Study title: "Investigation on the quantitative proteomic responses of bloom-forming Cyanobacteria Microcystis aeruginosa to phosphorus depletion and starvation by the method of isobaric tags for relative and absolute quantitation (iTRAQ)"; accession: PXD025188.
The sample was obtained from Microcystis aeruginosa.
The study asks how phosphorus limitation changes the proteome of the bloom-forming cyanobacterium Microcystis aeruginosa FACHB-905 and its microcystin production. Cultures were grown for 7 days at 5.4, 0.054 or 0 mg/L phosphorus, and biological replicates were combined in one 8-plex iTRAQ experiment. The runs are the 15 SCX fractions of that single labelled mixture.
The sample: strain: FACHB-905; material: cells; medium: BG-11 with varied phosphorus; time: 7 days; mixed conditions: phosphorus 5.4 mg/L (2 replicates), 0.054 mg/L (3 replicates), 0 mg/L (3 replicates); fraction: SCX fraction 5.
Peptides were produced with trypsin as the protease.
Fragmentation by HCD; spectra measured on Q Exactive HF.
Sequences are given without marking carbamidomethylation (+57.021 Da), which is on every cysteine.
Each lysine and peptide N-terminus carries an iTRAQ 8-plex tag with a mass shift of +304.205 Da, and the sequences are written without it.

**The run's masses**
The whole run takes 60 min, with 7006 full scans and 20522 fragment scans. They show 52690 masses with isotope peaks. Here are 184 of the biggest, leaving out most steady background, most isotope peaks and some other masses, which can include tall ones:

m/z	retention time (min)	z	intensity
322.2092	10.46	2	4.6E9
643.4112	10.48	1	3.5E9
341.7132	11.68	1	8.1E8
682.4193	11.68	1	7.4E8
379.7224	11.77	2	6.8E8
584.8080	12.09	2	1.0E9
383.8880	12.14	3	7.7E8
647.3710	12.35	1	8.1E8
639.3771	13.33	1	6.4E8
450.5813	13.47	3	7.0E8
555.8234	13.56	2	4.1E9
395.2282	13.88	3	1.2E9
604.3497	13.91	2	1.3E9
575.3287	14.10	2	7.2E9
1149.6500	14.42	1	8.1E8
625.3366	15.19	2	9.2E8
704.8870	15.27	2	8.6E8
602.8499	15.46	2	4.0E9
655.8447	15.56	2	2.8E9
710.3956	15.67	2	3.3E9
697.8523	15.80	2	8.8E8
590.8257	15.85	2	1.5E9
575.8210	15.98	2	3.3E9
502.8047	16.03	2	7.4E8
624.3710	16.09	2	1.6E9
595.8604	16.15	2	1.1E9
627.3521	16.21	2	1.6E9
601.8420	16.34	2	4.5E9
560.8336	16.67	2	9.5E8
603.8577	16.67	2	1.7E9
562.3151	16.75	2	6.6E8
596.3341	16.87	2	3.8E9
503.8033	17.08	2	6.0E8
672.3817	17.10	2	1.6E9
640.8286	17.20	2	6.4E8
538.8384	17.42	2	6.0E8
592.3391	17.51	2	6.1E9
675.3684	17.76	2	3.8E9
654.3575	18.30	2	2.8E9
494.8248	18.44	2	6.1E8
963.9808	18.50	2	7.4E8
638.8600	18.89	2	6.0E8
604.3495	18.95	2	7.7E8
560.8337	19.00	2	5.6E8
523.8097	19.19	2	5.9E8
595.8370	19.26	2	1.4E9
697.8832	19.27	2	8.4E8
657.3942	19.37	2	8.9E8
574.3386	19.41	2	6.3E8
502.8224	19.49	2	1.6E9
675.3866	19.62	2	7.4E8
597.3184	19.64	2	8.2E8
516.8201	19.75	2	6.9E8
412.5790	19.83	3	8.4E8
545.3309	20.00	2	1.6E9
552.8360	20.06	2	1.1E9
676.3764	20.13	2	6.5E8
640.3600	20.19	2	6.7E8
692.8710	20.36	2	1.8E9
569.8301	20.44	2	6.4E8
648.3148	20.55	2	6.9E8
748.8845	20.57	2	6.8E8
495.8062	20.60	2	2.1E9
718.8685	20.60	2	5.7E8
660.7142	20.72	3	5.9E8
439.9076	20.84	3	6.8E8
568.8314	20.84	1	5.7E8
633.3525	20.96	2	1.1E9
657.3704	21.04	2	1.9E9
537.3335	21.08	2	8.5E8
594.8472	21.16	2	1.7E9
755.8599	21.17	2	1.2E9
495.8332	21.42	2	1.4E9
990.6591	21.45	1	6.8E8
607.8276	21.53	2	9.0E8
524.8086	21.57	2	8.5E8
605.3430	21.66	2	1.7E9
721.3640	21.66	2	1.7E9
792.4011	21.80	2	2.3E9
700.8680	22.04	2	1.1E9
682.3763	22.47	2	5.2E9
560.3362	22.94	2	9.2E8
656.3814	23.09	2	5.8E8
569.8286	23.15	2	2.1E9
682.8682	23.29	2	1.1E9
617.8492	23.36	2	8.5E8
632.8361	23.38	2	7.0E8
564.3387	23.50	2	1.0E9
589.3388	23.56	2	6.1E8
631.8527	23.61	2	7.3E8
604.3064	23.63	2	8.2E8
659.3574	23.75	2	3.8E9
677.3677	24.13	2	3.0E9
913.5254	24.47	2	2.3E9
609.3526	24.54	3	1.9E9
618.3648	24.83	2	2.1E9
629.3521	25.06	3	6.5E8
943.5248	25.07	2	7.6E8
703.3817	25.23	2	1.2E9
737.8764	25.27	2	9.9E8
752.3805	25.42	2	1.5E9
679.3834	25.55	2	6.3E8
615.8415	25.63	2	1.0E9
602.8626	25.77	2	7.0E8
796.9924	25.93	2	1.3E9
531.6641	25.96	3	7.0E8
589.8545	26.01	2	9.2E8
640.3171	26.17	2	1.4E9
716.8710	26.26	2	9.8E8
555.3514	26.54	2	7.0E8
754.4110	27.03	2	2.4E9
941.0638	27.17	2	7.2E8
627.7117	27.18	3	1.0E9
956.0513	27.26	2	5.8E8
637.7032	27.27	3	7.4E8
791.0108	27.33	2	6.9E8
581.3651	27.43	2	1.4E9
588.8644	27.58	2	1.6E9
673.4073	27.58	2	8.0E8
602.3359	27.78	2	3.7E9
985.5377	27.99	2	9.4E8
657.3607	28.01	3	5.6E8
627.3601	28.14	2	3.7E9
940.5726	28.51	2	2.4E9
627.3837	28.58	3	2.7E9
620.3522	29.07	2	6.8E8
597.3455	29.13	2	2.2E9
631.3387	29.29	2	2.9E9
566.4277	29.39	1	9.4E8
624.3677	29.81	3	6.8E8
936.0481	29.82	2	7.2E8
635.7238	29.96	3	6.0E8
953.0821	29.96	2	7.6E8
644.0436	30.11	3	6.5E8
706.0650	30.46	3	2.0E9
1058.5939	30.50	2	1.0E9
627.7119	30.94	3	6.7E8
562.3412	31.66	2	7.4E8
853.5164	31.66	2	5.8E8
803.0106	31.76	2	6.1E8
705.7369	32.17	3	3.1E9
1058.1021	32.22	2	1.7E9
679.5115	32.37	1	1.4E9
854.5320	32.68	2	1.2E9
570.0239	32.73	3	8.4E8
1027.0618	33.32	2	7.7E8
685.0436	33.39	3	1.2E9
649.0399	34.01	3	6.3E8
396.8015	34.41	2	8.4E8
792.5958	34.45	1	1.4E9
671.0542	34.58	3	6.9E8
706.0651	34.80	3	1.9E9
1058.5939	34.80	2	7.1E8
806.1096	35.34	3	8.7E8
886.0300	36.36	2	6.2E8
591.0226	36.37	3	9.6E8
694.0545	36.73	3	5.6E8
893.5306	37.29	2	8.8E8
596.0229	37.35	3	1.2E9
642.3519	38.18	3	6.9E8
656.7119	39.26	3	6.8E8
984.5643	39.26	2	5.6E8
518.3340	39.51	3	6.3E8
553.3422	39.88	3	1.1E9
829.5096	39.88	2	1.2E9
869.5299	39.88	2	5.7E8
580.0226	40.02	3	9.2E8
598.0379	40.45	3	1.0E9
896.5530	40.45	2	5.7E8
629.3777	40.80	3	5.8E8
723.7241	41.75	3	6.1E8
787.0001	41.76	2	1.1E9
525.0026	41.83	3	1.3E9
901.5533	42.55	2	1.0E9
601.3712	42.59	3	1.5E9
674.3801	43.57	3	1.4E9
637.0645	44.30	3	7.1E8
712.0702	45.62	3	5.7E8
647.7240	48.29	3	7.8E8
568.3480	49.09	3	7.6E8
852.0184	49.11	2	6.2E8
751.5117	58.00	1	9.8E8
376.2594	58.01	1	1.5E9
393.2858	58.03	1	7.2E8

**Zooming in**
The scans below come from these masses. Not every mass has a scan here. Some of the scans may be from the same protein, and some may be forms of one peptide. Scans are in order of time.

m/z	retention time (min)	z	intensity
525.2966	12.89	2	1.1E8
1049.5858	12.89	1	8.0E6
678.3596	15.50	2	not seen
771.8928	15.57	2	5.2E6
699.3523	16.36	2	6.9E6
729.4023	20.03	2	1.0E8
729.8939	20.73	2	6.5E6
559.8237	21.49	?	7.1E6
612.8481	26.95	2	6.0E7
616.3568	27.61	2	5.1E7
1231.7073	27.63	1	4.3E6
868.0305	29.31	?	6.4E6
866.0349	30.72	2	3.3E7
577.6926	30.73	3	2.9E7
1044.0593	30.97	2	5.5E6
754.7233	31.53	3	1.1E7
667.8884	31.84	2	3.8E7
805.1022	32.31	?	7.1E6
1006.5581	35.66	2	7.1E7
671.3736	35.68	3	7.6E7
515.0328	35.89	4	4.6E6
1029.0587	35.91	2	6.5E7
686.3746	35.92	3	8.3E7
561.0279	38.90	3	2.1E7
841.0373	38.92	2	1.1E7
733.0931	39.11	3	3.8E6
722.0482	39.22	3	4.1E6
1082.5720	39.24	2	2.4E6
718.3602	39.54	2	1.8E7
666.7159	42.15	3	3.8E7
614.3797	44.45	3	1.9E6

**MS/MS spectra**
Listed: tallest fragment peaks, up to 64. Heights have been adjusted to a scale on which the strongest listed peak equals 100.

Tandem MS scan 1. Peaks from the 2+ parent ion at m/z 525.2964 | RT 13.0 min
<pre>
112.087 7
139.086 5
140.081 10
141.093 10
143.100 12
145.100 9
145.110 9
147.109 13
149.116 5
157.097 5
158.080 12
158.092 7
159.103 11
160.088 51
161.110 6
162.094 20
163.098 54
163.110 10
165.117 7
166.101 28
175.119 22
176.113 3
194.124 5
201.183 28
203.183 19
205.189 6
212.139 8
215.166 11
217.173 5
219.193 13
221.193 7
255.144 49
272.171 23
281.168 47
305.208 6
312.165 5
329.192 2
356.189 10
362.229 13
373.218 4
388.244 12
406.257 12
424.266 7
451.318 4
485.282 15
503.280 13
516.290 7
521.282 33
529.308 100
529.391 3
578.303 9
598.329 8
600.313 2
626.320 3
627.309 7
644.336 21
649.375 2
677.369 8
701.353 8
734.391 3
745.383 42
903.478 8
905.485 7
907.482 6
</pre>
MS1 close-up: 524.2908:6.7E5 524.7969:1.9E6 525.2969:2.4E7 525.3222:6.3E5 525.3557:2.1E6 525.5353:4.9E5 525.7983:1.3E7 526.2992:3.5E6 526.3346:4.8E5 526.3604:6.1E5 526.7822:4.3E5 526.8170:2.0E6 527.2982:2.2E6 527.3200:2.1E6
Interpreted peaks: 175.12 is y1 +R; 272.17 is y2 +P; 373.22 is y3 +T; 529.31 is y5 +GV; 644.34 is y6 +N[Deamidated]; 406.26 is b1 +T; 521.28 is b2 +N[Deamidated]; 578.30 is b3 +G; 677.37 is b4 +V; 158.09 is y1-NH3; 255.14 is y2-NH3; 356.19 is y3-NH3; 626.32 is y6-H2O; 627.31 is y6-NH3; 503.28 is b2-H2O; 649.38 is a4; 516.29 is precursor-H2O^2; 112.09 is imm(R-NH3)
Peptide candidates: {"TN[Deamidated]GVTPR": 0.99}
From: Alpha-1,4 glucan phosphorylase (MAE_20180, B0JXL3)

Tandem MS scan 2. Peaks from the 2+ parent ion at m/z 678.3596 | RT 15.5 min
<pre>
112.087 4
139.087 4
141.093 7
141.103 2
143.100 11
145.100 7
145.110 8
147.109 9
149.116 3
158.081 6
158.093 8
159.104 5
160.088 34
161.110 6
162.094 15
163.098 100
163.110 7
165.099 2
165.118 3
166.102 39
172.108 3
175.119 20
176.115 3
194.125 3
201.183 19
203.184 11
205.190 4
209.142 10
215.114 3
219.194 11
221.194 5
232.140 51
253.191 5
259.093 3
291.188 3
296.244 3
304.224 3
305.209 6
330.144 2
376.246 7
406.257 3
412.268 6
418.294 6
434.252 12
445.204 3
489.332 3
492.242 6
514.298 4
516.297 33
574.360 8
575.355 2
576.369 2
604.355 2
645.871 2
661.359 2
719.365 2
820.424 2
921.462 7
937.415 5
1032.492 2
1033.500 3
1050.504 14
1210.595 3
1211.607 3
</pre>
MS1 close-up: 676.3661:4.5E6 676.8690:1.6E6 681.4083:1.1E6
Interpreted peaks: 175.12 is y1 +R; 232.14 is y2 +G; 719.37 is y7; 820.42 is y8 +T; 921.46 is y9 +T; 434.25 is b1 +E; 158.09 is y1-NH3; 215.11 is y2-NH3; 330.14 is y3-NH3; 406.26 is a1; 112.09 is imm(R-NH3)
Peptide candidates: {"ETTSTLADGR with an M+1 precursor": 0.99}
From: Alpha-1,4 glucan phosphorylase (MAE_20180, B0JXL3)

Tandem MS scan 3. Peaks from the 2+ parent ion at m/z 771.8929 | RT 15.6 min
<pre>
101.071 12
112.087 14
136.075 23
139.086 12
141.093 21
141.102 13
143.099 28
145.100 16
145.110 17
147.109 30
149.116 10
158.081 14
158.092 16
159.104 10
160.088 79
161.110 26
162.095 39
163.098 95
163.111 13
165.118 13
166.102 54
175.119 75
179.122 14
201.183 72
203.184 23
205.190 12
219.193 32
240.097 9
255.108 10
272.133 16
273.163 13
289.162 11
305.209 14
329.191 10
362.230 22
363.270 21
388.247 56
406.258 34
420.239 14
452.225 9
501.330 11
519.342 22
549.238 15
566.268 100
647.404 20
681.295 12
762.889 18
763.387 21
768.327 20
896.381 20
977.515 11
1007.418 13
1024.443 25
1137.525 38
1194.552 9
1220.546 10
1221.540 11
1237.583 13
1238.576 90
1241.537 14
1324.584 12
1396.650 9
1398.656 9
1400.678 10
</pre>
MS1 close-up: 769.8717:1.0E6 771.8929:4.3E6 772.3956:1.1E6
Interpreted peaks: 175.12 is y1 +R; 289.16 is y2 +N; 452.23 is y3 +Y; 566.27 is y4 +N; 681.30 is y5 +D; 768.33 is y6 +S; 896.38 is y7 +Q; 1024.44 is y8 +Q; 1137.53 is y9 +L; 406.26 is b1 +T; 519.34 is b2 +L; 647.40 is b3 +Q; 977.52 is b6 +QSD; 158.09 is y1-NH3; 272.13 is y2-NH3; 549.24 is y4-NH3; 1007.42 is y8-NH3; 501.33 is b2-H2O; 762.89 is precursor-H2O^2; 763.39 is precursor-NH3^2; 101.07 is imm(Q); 112.09 is imm(R-NH3); 136.08 is imm(Y)
Peptide candidates: {"TLQQSDNYNR": 0.99}
From: 4-hydroxy-3-methylbut-2-enyl diphosphate reductase (ispH, B0JVA7)

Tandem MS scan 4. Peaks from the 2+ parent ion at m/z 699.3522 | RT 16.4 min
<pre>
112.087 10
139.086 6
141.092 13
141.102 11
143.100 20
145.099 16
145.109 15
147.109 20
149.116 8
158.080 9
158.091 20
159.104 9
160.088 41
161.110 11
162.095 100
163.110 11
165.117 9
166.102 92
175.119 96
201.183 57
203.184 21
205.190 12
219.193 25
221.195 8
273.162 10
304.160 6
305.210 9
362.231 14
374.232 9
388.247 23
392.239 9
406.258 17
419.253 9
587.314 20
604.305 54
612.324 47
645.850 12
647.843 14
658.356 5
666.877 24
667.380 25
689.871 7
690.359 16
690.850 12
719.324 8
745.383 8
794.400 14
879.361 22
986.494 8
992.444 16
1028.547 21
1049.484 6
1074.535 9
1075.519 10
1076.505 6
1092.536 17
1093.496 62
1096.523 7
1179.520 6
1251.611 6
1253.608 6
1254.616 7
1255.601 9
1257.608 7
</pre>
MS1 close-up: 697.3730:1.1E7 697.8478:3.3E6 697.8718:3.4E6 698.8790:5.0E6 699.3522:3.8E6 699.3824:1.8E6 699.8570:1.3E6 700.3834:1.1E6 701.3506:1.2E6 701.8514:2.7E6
Interpreted peaks: 175.12 is y1 +R; 304.16 is y2 +E; 604.31 is y5 +ATQ; 719.32 is y6 +D; 879.36 is y7 +C; 992.44 is y8 +I; 406.26 is b1 +T; 794.40 is b4 +ICD; 158.09 is y1-NH3; 112.09 is imm(R-NH3); 305.21 is tag ion
Peptide candidates: {"TICDATQER": 0.99}
From: 4-hydroxy-3-methylbut-2-enyl diphosphate reductase (ispH, B0JVA7)

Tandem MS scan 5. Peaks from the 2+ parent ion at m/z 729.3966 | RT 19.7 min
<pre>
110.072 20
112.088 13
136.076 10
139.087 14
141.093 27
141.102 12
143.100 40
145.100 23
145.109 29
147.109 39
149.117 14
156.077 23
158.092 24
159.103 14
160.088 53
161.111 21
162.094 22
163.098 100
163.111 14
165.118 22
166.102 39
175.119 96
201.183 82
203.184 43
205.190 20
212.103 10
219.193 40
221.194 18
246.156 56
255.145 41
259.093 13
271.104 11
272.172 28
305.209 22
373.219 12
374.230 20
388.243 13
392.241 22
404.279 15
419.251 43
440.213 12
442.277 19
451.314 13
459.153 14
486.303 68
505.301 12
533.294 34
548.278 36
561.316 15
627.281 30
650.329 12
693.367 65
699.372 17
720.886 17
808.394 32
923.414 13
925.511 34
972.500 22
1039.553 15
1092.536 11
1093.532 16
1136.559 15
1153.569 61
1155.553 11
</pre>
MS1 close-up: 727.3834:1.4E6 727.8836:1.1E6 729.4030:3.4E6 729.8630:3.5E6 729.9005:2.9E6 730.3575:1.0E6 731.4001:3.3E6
Interpreted peaks: 175.12 is y1 +R; 272.17 is y2 +P; 373.22 is y3 +T; 486.30 is y4 +I; 925.51 is y8; 1039.55 is y9 +N; 419.25 is b1 +N; 533.29 is b2 +N; 972.50 is b6; 158.09 is y1-NH3; 255.15 is y2-NH3; 505.30 is a2; 720.89 is precursor-NH3^2; 440.21 is internal-PNLD; 112.09 is imm(R-NH3)
Peptide candidates: {"NNPNLDITPR": 0.90}
From: a variant or close relative of Alpha-1,4 glucan phosphorylase (MAE_20180, B0JXL3)

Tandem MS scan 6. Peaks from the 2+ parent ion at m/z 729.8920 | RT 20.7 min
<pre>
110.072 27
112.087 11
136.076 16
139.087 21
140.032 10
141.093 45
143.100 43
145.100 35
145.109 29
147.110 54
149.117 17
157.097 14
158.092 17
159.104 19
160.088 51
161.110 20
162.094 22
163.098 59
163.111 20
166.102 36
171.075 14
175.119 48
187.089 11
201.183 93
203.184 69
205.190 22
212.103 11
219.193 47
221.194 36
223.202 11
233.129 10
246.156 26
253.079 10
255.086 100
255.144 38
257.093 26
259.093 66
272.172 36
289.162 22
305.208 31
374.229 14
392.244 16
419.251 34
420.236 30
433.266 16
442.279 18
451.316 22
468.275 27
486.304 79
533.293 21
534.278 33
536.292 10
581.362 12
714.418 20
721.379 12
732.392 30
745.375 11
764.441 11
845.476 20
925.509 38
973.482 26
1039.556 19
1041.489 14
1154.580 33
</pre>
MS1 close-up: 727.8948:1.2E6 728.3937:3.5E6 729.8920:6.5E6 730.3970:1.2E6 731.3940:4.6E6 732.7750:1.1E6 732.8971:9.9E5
Compared with scan 5, the neutral mass is about 0.99 Da heavier. The peaks in common include scan 5's y1, y2, y4, y8 and y9. Shifted by that mass: scan 5's b1 to 420.24, b2 to 534.28, b6 to 973.48.
Interpreted peaks: 175.12 is y1 +R; 272.17 is y2 +P; 486.30 is y4 +IT; 714.42 is y6 +LD; 925.51 is y8 +PN; 1039.56 is y9 +N; 420.24 is b1 +N[Deamidated]; 534.28 is b2 +N; 745.38 is b4 +PN; 973.48 is b6 +LD; 158.09 is y1-NH3; 255.14 is y2-NH3; 392.24 is a1; 721.38 is precursor-NH3^2; 112.09 is imm(R-NH3)
Peptide candidates: {"N[Deamidated]NPNLDITPR": 0.75, "NN[Deamidated]PNLDITPR": 0.25}
These differ only in where the modification sits.
From: a variant or close relative of Alpha-1,4 glucan phosphorylase (MAE_20180, B0JXL3)

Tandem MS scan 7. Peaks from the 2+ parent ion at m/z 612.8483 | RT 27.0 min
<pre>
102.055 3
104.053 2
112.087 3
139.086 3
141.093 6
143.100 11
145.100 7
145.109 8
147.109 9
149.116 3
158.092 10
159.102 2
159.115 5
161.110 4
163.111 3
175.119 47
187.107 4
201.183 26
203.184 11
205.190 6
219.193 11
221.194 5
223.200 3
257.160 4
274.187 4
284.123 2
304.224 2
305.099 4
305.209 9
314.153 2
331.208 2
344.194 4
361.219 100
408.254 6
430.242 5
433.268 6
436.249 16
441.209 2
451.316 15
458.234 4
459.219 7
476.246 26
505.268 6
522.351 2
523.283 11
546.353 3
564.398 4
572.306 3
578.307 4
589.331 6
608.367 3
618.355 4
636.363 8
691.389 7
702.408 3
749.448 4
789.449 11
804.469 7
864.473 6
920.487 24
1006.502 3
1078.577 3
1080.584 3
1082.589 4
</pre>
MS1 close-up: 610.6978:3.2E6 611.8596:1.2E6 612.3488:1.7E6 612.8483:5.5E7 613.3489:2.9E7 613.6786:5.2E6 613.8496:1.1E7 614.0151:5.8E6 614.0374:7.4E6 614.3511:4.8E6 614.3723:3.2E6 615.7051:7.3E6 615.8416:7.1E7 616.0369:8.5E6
Interpreted peaks: 175.12 is y1 +R; 274.19 is y2 +V; 361.22 is y3 +S; 476.25 is y4 +N[Deamidated]; 589.33 is y5 +L; 702.41 is y6 +I; 789.45 is y7 +S; 436.25 is b1 +M; 523.28 is b2 +S; 636.36 is b3 +I; 749.45 is b4 +L; 864.47 is b5 +N[Deamidated]; 158.09 is y1-NH3; 257.16 is y2-NH3; 344.19 is y3-NH3; 458.23 is y4-H2O; 459.22 is y4-NH3; 572.31 is y5-NH3; 505.27 is b2-H2O; 618.36 is b3-H2O; 408.25 is a1; 608.37 is a3; 187.11 is internal-SV; 104.05 is imm(M); 112.09 is imm(R-NH3); 305.21 is tag ion
Peptide candidates: {"MSILN[Deamidated]SVR": 0.99}
From: Alpha-1,4 glucan phosphorylase (MAE_20180, B0JXL3)

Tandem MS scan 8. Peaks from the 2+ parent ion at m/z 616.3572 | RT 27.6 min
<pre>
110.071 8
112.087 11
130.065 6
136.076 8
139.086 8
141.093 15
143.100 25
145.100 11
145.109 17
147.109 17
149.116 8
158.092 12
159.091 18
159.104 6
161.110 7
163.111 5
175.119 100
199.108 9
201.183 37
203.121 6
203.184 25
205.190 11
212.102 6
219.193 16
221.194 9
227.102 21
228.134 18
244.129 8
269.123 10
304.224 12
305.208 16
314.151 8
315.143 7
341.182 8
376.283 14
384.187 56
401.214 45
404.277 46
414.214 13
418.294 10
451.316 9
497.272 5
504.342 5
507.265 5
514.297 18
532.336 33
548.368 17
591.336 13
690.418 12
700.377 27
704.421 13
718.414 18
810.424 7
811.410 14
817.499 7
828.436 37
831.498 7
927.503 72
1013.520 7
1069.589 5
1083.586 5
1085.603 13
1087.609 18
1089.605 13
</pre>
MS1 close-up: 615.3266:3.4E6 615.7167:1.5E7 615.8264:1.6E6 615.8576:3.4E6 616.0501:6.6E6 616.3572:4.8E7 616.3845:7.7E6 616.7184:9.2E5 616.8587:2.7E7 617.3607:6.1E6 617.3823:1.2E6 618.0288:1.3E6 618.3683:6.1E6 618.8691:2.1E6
Interpreted peaks: 175.12 is y1 +R; 401.21 is y3 +PE; 514.30 is y4 +L; 700.38 is y5 +W; 828.44 is y6 +Q; 404.28 is b1 +V; 532.34 is b2 +Q; 718.41 is b3 +W; 831.50 is b4 +L; 158.09 is y1-NH3; 384.19 is y3-NH3; 497.27 is y4-NH3; 810.42 is y6-H2O; 811.41 is y6-NH3; 376.28 is a1; 504.34 is a2; 690.42 is a3; 199.11 is internal-PE-CO; 227.10 is internal-PE; 315.14 is internal-QW; 112.09 is imm(R-NH3); 159.09 is imm(W)
Peptide candidates: {"VQWLPER": 0.99}
From: Alpha-1,4 glucan phosphorylase (MAE_20180, B0JXL3)

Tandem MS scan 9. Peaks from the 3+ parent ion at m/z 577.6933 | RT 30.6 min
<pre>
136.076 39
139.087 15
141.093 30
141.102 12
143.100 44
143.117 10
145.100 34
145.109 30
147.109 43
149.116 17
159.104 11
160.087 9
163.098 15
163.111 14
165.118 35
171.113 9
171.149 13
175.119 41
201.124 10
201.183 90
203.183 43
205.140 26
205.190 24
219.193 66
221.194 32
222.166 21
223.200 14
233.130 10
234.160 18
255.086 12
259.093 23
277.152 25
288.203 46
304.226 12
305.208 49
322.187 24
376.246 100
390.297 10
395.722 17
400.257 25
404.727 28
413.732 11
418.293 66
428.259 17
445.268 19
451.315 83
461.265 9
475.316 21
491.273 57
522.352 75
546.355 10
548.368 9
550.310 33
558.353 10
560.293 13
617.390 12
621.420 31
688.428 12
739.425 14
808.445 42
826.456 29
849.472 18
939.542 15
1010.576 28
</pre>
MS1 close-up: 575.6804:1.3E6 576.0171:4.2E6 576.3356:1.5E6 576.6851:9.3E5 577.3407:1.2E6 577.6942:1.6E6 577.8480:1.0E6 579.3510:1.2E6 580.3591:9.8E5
Interpreted peaks: 451.32 is y1 +K; 522.35 is y2 +A; 621.42 is y3 +V; 418.29 is b1 +I; 475.32 is b2 +G; 739.43 is b4 +TY; 826.46 is b5 +S; 939.54 is b6 +L; 1010.58 is b7 +A; 558.35 is b3-H2O; 808.45 is b5-H2O; 390.30 is a1; 548.37 is a3; 136.08 is imm(Y); 305.21 is tag ion
Peptide candidates: {"IGTYSLAVVAK with an M+1 precursor": 0.99}
From: Methylthioribose-1-phosphate isomerase (mtnA, B0JPT8)

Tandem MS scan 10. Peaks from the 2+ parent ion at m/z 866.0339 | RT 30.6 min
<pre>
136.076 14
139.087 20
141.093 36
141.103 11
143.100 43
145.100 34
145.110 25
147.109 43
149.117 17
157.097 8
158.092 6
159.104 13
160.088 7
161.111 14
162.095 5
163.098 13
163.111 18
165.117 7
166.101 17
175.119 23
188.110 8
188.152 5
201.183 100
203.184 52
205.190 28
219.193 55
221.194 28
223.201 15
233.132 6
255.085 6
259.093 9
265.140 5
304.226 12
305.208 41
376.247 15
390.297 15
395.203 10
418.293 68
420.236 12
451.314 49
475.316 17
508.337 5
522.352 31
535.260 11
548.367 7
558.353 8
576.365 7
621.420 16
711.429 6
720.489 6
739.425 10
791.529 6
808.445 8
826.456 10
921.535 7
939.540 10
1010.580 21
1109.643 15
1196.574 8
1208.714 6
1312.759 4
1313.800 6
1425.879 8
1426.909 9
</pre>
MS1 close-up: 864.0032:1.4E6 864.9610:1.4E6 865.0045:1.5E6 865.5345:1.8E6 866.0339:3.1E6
Interpreted peaks: 451.31 is y1 +K; 522.35 is y2 +A; 621.42 is y3 +V; 720.49 is y4 +V; 791.53 is y5 +A; 1312.76 is y10; 418.29 is b1 +I; 475.32 is b2 +G; 576.37 is b3 +T; 739.43 is b4 +Y; 826.46 is b5 +S; 939.54 is b6 +L; 1010.58 is b7 +A; 1109.64 is b8 +V; 1208.71 is b9 +V; 558.35 is b3-H2O; 808.45 is b5-H2O; 921.54 is b6-H2O; 390.30 is a1; 548.37 is a3; 711.43 is a4; 136.08 is imm(Y); 305.21 is tag ion
Peptide candidates: {"IGTYSLAVVAK with an M+1 precursor": 0.99}
From: Methylthioribose-1-phosphate isomerase (mtnA, B0JPT8)

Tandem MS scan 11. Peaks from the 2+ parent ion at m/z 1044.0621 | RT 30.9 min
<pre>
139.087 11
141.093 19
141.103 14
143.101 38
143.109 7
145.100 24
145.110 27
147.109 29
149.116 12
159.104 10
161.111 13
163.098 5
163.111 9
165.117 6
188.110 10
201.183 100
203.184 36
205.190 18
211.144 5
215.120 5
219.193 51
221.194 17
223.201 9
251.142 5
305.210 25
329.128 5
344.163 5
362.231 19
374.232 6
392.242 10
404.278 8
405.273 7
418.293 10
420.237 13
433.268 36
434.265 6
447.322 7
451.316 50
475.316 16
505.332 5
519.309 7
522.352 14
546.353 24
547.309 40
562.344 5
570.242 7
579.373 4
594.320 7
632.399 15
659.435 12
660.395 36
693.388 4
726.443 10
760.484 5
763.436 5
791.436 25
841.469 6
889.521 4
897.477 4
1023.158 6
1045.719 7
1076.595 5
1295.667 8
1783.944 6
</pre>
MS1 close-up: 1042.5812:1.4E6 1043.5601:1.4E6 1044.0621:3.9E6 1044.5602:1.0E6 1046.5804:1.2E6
Interpreted peaks: 451.32 is y1 +K; 579.37 is y2 +Q; 1076.60 is y7; 392.24 is b1 +S; 594.32 is b3 +MA; 693.39 is b4 +V; 897.48 is b6 +GF; 562.34 is y2-NH3; 305.21 is tag ion
Peptide candidates: {"SMAVGFIPVEN[Deamidated]GQK with an M+1 precursor": 0.35, "another sequence or form": 0.65}
From: 4-hydroxy-3-methylbut-2-enyl diphosphate reductase (ispH, B0JVA7), if the peptide is right

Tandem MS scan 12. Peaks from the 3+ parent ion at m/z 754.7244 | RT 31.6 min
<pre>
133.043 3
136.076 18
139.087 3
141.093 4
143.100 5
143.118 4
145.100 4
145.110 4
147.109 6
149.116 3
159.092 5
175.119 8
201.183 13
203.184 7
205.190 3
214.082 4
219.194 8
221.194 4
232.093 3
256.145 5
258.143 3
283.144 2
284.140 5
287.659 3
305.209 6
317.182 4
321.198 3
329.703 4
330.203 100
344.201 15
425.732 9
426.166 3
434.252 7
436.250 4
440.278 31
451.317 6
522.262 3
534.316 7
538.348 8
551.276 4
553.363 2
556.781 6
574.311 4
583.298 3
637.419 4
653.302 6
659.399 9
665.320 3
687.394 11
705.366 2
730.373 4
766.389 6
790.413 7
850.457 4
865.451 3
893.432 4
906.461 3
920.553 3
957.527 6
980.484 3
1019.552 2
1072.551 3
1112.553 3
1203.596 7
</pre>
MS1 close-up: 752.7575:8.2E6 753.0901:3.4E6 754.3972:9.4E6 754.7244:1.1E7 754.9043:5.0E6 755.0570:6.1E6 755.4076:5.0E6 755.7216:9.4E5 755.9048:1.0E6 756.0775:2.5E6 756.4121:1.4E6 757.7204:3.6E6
Interpreted peaks: 451.32 is y1 +K; 538.35 is y2 +S; 637.42 is y3 +V; 920.55 is y5 +PW; 522.26 is b2 +GC; 653.30 is b3 +M; 766.39 is b4 +I; 865.45 is b5 +V; 980.48 is b6 +D; 133.04 is imm(C(cam)); 159.09 is imm(W)
Peptide candidates: {"GCMIVDTTCPWVSK": 0.90}
From: 4-hydroxy-3-methylbut-2-enyl diphosphate reductase (ispH, B0JVA7)
Probable second peptide in the scan: MDNLQLWQR, 2+, precursor 754.40. Ions: 175.12 is y1; 551.28 is b2; 665.32 is b3; 906.46 is b5; 957.53 is y7; 1019.55 is b6; 1072.55 is y8

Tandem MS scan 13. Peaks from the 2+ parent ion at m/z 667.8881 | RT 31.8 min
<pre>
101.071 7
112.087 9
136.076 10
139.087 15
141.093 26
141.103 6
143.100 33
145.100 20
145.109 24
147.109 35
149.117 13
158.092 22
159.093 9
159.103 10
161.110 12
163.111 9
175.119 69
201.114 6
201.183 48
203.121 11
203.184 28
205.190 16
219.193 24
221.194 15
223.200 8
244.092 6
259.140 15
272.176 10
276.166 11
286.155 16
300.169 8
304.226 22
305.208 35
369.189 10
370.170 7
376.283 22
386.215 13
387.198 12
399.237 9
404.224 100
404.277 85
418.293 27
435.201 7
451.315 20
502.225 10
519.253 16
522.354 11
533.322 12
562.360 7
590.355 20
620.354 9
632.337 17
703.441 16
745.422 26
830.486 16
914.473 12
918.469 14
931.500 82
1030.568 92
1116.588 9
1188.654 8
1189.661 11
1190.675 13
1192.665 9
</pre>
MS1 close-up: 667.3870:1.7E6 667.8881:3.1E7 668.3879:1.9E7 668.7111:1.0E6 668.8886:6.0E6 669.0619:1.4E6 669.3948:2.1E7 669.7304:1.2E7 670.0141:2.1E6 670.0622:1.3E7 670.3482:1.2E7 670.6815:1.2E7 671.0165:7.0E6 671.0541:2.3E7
Interpreted peaks: 175.12 is y1 +R; 276.17 is y2 +T; 404.22 is y3 +Q; 519.25 is y4 +D; 632.34 is y5 +I; 745.42 is y6 +L; 931.50 is y7 +W; 404.28 is b1 +V; 590.36 is b2 +W; 703.44 is b3 +L; 158.09 is y1-NH3; 259.14 is y2-NH3; 386.22 is y3-H2O; 387.20 is y3-NH3; 502.23 is y4-NH3; 914.47 is y7-NH3; 376.28 is a1; 562.36 is a2; 244.09 is internal-DQ; 272.18 is internal-WL-CO; 300.17 is internal-WL; 101.07 is imm(Q); 112.09 is imm(R-NH3); 159.09 is imm(W)
Peptide candidates: {"VWLIDQTR": 0.99}
From: Methylthioribose-1-phosphate isomerase (mtnA, B0JPT8)

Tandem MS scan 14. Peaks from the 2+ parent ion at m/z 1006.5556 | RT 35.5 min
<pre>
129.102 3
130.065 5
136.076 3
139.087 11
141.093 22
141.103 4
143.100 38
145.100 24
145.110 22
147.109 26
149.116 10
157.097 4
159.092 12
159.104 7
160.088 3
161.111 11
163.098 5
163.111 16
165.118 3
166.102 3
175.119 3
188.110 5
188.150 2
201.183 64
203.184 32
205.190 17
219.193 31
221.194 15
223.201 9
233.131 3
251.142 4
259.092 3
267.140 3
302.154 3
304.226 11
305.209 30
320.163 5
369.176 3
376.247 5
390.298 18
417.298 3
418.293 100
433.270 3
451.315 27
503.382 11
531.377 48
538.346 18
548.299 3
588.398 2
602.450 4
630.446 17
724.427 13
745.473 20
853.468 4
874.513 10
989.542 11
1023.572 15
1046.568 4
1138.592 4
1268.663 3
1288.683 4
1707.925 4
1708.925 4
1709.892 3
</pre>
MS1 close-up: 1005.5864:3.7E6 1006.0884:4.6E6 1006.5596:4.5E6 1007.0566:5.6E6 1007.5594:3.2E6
Interpreted peaks: 451.32 is y1 +K; 538.35 is y2 +S; 724.43 is y3 +W; 853.47 is y4 +E; 1023.57 is y6 +GL; 1138.59 is y7 +N[Deamidated]; 418.29 is b1 +L; 531.38 is b2 +L; 630.45 is b3 +V; 745.47 is b4 +D; 874.51 is b5 +E; 989.54 is b6 +N[Deamidated]; 1046.57 is b7 +G; 1288.68 is b9 +LE; 390.30 is a1; 503.38 is a2; 602.45 is a3; 159.09 is imm(W); 305.21 is tag ion
Peptide candidates: {"LLVDEN[Deamidated]GLEWSK": 0.99}
From: Alpha-1,4 glucan phosphorylase (MAE_20180, B0JXL3)

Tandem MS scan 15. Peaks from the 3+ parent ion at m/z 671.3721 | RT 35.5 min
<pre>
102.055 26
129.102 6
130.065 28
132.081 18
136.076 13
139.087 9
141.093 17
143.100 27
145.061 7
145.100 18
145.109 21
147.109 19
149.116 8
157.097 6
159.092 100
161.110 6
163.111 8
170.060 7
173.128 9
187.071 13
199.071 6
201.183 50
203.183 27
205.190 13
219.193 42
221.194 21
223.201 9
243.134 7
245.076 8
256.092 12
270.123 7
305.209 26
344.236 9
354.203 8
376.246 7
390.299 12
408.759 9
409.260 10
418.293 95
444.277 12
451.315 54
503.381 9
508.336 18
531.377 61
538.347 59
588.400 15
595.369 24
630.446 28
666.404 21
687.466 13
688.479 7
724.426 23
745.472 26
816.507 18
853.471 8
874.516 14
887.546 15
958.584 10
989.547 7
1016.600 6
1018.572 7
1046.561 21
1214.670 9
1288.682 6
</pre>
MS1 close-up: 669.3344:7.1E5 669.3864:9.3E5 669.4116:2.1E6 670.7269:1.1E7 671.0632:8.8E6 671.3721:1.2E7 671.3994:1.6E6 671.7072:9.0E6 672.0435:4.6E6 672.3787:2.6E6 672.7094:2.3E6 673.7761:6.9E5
Same neutral mass as scan 14, in a different charge state and at about the same time. Shared peaks include scan 14's b5, b6, b7, b9, y1, y2, y3 and y4.
Interpreted peaks: 451.32 is y1 +K; 538.35 is y2 +S; 724.43 is y3 +W; 853.47 is y4 +E; 418.29 is b1 +L; 531.38 is b2 +L; 630.45 is b3 +V; 745.47 is b4 +D; 874.52 is b5 +E; 989.55 is b6 +N[Deamidated]; 1046.56 is b7 +G; 1288.68 is b9 +LE; 354.20 is y3-NH3^2; 390.30 is a1; 503.38 is a2; 1018.57 is a7; 243.13 is internal-LE; 245.08 is internal-DE; 102.06 is imm(E); 159.09 is imm(W); 305.21 is tag ion
Peptide candidates: {"LLVDEN[Deamidated]GLEWSK": 0.99}
From: Alpha-1,4 glucan phosphorylase (MAE_20180, B0JXL3)

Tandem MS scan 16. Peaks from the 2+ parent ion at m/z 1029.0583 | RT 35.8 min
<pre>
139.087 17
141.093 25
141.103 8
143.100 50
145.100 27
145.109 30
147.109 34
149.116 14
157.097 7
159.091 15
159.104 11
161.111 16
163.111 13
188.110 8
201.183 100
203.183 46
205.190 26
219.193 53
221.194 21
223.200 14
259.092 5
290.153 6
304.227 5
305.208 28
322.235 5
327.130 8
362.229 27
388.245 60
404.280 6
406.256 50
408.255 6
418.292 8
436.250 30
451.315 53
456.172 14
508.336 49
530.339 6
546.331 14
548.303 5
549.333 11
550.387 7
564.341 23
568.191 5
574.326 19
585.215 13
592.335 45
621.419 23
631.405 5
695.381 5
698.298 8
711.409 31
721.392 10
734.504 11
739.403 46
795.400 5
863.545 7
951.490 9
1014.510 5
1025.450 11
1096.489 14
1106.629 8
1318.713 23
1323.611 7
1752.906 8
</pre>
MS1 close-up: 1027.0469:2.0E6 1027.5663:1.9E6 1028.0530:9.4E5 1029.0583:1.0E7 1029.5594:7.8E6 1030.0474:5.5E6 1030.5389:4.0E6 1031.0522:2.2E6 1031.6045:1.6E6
Interpreted peaks: 451.32 is y1 +K; 508.34 is y2 +G; 621.42 is y3 +L; 734.50 is y4 +L; 863.55 is y5 +E; 1106.63 is y7 +NE; 1318.71 is y9 +PD; 406.26 is b1 +T; 592.34 is b2 +W; 739.40 is b3 +F; 951.49 is b5 +PD; 1323.61 is b8 +NEE; 574.33 is b2-H2O; 721.39 is b3-H2O; 564.34 is a2; 711.41 is a3; 327.13 is internal-PDN; 456.17 is internal-PDNE; 585.22 is internal-PDNEE; 698.30 is internal-PDNEEL; 159.09 is imm(W); 305.21 is tag ion
Peptide candidates: {"TWFPDNEELLGK": 0.99}
From: Alpha-1,4 glucan phosphorylase (MAE_20180, B0JXL3)

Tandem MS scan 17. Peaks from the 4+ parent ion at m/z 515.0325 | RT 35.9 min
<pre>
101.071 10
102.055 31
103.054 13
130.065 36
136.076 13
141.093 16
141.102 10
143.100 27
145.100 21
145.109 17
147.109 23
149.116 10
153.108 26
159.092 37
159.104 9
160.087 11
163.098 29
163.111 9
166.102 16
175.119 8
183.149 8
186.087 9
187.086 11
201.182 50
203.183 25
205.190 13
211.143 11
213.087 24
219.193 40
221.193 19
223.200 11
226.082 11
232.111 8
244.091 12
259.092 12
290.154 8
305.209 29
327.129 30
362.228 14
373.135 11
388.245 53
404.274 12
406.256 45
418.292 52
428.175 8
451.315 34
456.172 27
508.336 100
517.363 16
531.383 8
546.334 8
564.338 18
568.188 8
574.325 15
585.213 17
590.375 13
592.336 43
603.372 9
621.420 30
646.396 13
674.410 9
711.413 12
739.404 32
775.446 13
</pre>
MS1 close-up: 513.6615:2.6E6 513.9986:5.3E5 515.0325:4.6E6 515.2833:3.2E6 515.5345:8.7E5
The same neutral mass as scan 16, in a different charge state and at about the same time. Shared peaks include scan 16's b1, b2, b3, y1, y2 and y3.
Interpreted peaks: 451.32 is y1 +K; 508.34 is y2 +G; 621.42 is y3 +L; 406.26 is b1 +T; 592.34 is b2 +W; 739.40 is b3 +F; 574.33 is b2-H2O; 564.34 is a2; 711.41 is a3; 327.13 is internal-PDN; 373.14 is internal-NEE; 456.17 is internal-PDNE; 585.21 is internal-PDNEE; 102.06 is imm(E); 159.09 is imm(W); 305.21 is tag ion
Peptide candidates: {"TWFPDNEELLGK": 0.99}
From: Alpha-1,4 glucan phosphorylase (MAE_20180, B0JXL3)

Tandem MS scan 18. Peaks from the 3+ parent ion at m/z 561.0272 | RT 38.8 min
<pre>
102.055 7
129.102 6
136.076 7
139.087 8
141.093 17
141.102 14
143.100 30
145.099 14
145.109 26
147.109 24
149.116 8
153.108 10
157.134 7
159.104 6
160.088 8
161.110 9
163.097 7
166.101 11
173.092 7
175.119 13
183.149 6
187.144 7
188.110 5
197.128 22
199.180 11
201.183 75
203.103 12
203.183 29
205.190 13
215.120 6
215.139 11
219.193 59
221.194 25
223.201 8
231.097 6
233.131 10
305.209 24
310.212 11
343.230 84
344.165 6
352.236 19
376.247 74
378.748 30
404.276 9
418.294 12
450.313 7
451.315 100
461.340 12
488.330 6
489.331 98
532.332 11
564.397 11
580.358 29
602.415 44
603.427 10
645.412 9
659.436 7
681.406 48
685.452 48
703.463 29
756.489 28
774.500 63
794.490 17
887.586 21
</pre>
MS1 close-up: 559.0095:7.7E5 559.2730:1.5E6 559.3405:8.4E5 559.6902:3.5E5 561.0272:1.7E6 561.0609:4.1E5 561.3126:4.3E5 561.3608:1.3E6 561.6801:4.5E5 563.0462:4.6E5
Interpreted peaks: 451.32 is y1 +K; 580.36 is y2 +E; 681.41 is y3 +T; 794.49 is y4 +I; 376.25 is b1 +A; 489.33 is b2 +L; 602.42 is b3 +I; 703.46 is b4 +T; 774.50 is b5 +A; 887.59 is b6 +I; 685.45 is b4-H2O; 756.49 is b5-H2O; 461.34 is a2; 173.09 is internal-TA; 187.14 is internal-IT-CO; 197.13 is internal-IT-H2O; 203.10 is internal-TE-CO; 215.14 is internal-IT; 231.10 is internal-TE; 102.06 is imm(E); 305.21 is tag ion
Peptide candidates: {"ALITAIITEK": 0.99}
From: Methylthioribose-1-phosphate isomerase (mtnA, B0JPT8)

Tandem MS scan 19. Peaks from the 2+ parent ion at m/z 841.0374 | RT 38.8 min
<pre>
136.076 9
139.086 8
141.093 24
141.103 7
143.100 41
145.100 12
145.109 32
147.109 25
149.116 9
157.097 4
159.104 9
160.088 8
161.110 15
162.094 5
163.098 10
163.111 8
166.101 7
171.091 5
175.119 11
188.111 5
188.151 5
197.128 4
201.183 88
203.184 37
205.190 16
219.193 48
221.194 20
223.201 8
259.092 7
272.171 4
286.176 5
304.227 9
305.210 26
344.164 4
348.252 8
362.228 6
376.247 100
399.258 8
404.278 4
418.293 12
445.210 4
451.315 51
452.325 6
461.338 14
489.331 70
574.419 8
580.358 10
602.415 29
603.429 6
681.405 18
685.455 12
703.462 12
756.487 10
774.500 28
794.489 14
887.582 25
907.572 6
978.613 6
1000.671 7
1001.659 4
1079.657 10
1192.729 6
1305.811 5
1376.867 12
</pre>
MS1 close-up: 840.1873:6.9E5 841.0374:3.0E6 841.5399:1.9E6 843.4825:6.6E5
Same neutral mass as scan 18, at another charge and at about the same time. The peaks in common include scan 18's b3, b4, b5, b6, y1, y2, y3 and y4.
Interpreted peaks: 451.32 is y1 +K; 580.36 is y2 +E; 681.41 is y3 +T; 794.49 is y4 +I; 907.57 is y5 +I; 978.61 is y6 +A; 1079.66 is y7 +T; 1192.73 is y8 +I; 376.25 is b1 +A; 489.33 is b2 +L; 602.42 is b3 +I; 703.46 is b4 +T; 774.50 is b5 +A; 887.58 is b6 +I; 1000.67 is b7 +I; 685.46 is b4-H2O; 756.49 is b5-H2O; 348.25 is a1; 461.34 is a2; 574.42 is a3; 286.18 is internal-ITA; 399.26 is internal-LITA; 305.21 is tag ion
Peptide candidates: {"ALITAIITEK": 0.99}
From: Methylthioribose-1-phosphate isomerase (mtnA, B0JPT8)

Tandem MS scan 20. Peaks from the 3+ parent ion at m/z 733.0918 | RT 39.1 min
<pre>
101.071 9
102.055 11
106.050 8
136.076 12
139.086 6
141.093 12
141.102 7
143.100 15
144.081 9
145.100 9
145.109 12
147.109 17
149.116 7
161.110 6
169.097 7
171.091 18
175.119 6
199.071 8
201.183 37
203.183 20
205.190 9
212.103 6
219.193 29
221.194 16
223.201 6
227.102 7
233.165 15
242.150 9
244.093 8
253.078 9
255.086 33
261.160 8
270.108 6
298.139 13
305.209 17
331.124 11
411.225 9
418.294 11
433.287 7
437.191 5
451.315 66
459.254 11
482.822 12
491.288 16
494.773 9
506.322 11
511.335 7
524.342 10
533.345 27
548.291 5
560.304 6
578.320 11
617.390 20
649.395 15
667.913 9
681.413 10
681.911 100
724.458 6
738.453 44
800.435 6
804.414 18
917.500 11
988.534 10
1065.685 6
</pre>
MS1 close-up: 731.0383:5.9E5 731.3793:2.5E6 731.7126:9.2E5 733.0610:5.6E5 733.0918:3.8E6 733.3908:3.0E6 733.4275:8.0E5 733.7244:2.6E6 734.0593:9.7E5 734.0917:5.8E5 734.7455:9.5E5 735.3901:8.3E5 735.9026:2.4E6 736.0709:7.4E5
Interpreted peaks: 106.05 is y1 +S; 433.29 is b3^2 +KGA; 482.82 is b4^2 +V; 1065.69 is b5 +T; 533.35 is b5^2; 617.39 is b7^2 +PA; 681.91 is b8^2 +E; 738.45 is b9^2 +L; 331.12 is y3-H2O; 524.34 is b5-H2O^2; 298.14 is internal-PAE; 411.23 is internal-PAEL; 101.07 is imm(Q); 102.06 is imm(E); 305.21 is tag ion
Peptide candidates: {"KGAVTPAELIFLQDS": 0.99}
From: Methylthioribose-1-phosphate isomerase (mtnA, B0JPT8)

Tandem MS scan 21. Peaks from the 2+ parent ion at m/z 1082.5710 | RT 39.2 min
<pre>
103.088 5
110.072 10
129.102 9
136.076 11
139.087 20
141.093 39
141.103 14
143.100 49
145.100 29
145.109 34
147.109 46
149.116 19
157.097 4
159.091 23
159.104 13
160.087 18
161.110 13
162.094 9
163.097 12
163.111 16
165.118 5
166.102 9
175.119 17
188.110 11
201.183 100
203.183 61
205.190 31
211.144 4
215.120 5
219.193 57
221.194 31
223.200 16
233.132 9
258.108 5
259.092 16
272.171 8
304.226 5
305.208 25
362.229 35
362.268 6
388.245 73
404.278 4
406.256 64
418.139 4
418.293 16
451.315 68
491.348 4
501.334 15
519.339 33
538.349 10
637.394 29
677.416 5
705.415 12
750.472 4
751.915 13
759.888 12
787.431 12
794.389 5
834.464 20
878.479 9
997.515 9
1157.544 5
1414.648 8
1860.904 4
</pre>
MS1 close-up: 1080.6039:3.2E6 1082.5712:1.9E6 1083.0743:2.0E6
Interpreted peaks: 451.32 is y1 +K; 637.39 is y2 +W; 750.47 is y3 +I; 406.26 is b1 +T; 519.34 is b2 +I; 705.42 is b3 +W; 834.46 is b4 +E; 997.52 is b5 +Y; 1157.54 is b6 +C; 1414.65 is b8 +QE; 501.33 is b2-H2O; 491.35 is a2; 677.42 is a3; 136.08 is imm(Y); 159.09 is imm(W); 305.21 is tag ion
Peptide candidates: {"TIWEYCQEIWK": 0.99}
From: Alpha-1,4 glucan phosphorylase (MAE_20180, B0JXL3)

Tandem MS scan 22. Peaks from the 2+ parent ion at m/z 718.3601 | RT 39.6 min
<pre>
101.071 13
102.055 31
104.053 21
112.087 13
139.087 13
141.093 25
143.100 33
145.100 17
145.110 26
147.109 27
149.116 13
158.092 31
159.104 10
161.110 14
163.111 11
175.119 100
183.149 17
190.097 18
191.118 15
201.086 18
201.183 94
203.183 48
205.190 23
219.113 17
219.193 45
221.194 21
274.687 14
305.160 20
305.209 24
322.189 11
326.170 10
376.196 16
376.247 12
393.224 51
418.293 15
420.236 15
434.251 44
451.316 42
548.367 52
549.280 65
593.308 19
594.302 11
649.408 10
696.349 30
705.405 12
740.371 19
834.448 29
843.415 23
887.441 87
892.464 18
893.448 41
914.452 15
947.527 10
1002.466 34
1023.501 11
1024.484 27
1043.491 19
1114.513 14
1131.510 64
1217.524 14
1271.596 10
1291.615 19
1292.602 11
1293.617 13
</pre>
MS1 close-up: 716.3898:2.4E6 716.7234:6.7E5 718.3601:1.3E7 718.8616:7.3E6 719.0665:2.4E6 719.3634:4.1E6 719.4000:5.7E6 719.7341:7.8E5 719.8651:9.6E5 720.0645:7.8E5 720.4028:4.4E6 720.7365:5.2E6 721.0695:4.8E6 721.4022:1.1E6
Interpreted peaks: 175.12 is y1 +R; 322.19 is y2 +F; 393.22 is y3 +A; 593.31 is y5 +AE; 740.37 is y6 +F; 887.44 is y7 +F; 1002.47 is y8 +D; 434.25 is b1 +E; 549.28 is b2 +D; 696.35 is b3 +F; 843.42 is b4 +F; 914.45 is b5 +A; 1043.49 is b6 +E; 158.09 is y1-NH3; 305.16 is y2-NH3; 376.20 is y3-NH3; 102.06 is imm(E); 112.09 is imm(R-NH3)
Peptide candidates: {"EDFFAEAFR": 0.99}
From: McyJ protein (mcyJ, B0JPW4)

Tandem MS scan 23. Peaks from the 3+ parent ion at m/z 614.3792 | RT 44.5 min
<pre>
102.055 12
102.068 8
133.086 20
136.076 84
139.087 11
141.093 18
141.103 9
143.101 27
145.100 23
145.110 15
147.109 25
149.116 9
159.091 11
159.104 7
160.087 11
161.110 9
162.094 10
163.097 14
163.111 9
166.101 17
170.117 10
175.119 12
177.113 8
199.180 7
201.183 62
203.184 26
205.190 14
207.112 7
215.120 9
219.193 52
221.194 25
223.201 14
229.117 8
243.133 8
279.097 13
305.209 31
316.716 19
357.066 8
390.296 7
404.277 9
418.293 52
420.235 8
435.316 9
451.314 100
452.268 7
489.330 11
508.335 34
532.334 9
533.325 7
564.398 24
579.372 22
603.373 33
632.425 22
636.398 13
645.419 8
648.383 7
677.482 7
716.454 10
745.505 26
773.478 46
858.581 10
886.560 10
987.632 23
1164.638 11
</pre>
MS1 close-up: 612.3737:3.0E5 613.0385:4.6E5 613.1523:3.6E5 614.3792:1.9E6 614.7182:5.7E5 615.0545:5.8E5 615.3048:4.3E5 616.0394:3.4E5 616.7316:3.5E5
Interpreted peaks: 451.31 is y1 +K; 564.40 is y2 +I; 677.48 is y3 +L; 418.29 is b1 +L; 489.33 is b2 +A; 603.37 is b3 +N; 716.45 is b4 +L; 773.48 is b5 +G; 886.56 is b6 +I; 1164.64 is b8 +YD; 390.30 is a1; 136.08 is imm(Y); 305.21 is tag ion
Peptide candidates: {"LANLGIYDLIK": 0.99}
From: Alpha-1,4 glucan phosphorylase (MAE_20180, B0JXL3)

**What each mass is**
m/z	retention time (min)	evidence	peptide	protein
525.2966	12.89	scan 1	TN[Deamidated]GVTPR	Alpha-1,4 glucan phosphorylase (B0JXL3)
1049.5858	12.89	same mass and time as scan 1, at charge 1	TN[Deamidated]GVTPR	Alpha-1,4 glucan phosphorylase (B0JXL3)
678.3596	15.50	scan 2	ETTSTLADGR with an M+1 precursor	Alpha-1,4 glucan phosphorylase (B0JXL3)
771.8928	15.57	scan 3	TLQQSDNYNR	ispH
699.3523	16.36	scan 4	TICDATQER	ispH
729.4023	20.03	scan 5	NNPNLDITPR	a variant or close relative of Alpha-1,4 glucan phosphorylase (B0JXL3)
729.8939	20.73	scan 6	N[Deamidated]NPNLDITPR (site uncertain)	a variant or close relative of Alpha-1,4 glucan phosphorylase (B0JXL3)
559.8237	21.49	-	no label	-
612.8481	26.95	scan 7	MSILN[Deamidated]SVR	Alpha-1,4 glucan phosphorylase (B0JXL3)
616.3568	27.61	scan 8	VQWLPER	Alpha-1,4 glucan phosphorylase (B0JXL3)
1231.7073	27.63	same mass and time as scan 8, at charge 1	VQWLPER	Alpha-1,4 glucan phosphorylase (B0JXL3)
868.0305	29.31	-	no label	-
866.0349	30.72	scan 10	IGTYSLAVVAK with an M+1 precursor	mtnA
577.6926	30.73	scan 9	IGTYSLAVVAK with an M+1 precursor	mtnA
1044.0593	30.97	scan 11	SMAVGFIPVEN[Deamidated]GQK with an M+1 precursor (only a guess)	ispH, if the peptide is right
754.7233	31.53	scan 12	GCMIVDTTCPWVSK	ispH
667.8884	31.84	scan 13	VWLIDQTR	mtnA
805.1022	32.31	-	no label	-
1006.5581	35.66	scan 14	LLVDEN[Deamidated]GLEWSK	Alpha-1,4 glucan phosphorylase (B0JXL3)
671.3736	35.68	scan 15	LLVDEN[Deamidated]GLEWSK	Alpha-1,4 glucan phosphorylase (B0JXL3)
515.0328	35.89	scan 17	TWFPDNEELLGK	Alpha-1,4 glucan phosphorylase (B0JXL3)
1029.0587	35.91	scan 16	TWFPDNEELLGK	Alpha-1,4 glucan phosphorylase (B0JXL3)
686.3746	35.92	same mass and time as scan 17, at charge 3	TWFPDNEELLGK	Alpha-1,4 glucan phosphorylase (B0JXL3)
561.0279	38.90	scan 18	ALITAIITEK	mtnA
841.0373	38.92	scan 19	ALITAIITEK	mtnA
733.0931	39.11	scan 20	KGAVTPAELIFLQDS	mtnA
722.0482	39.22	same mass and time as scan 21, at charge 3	TIWEYCQEIWK	Alpha-1,4 glucan phosphorylase (B0JXL3)
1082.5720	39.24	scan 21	TIWEYCQEIWK	Alpha-1,4 glucan phosphorylase (B0JXL3)
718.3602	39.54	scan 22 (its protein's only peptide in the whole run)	EDFFAEAFR	mcyJ (rests on one peptide)
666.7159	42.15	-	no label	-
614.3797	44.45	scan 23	LANLGIYDLIK	Alpha-1,4 glucan phosphorylase (B0JXL3)

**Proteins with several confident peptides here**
- Scans 1, 2, 5, 6, 7, 8, 14, 15, 16, 17, 21 and 23: 9 peptides of Alpha-1,4 glucan phosphorylase (MAE_20180, B0JXL3) or of its close relatives.
- Scans 3, 4 and 12: 3 peptides of 4-hydroxy-3-methylbut-2-enyl diphosphate reductase (ispH, B0JVA7). These scans cover residues 9-18, 149-162 and 286-294 of its 402 residues. Scan 11 may belong here too.
- Scans 9, 10, 13, 18, 19 and 20: 4 peptides of Methylthioribose-1-phosphate isomerase (mtnA, B0JPT8). These scans cover residues 21-28, 259-269 and 330-353 of its 353 residues.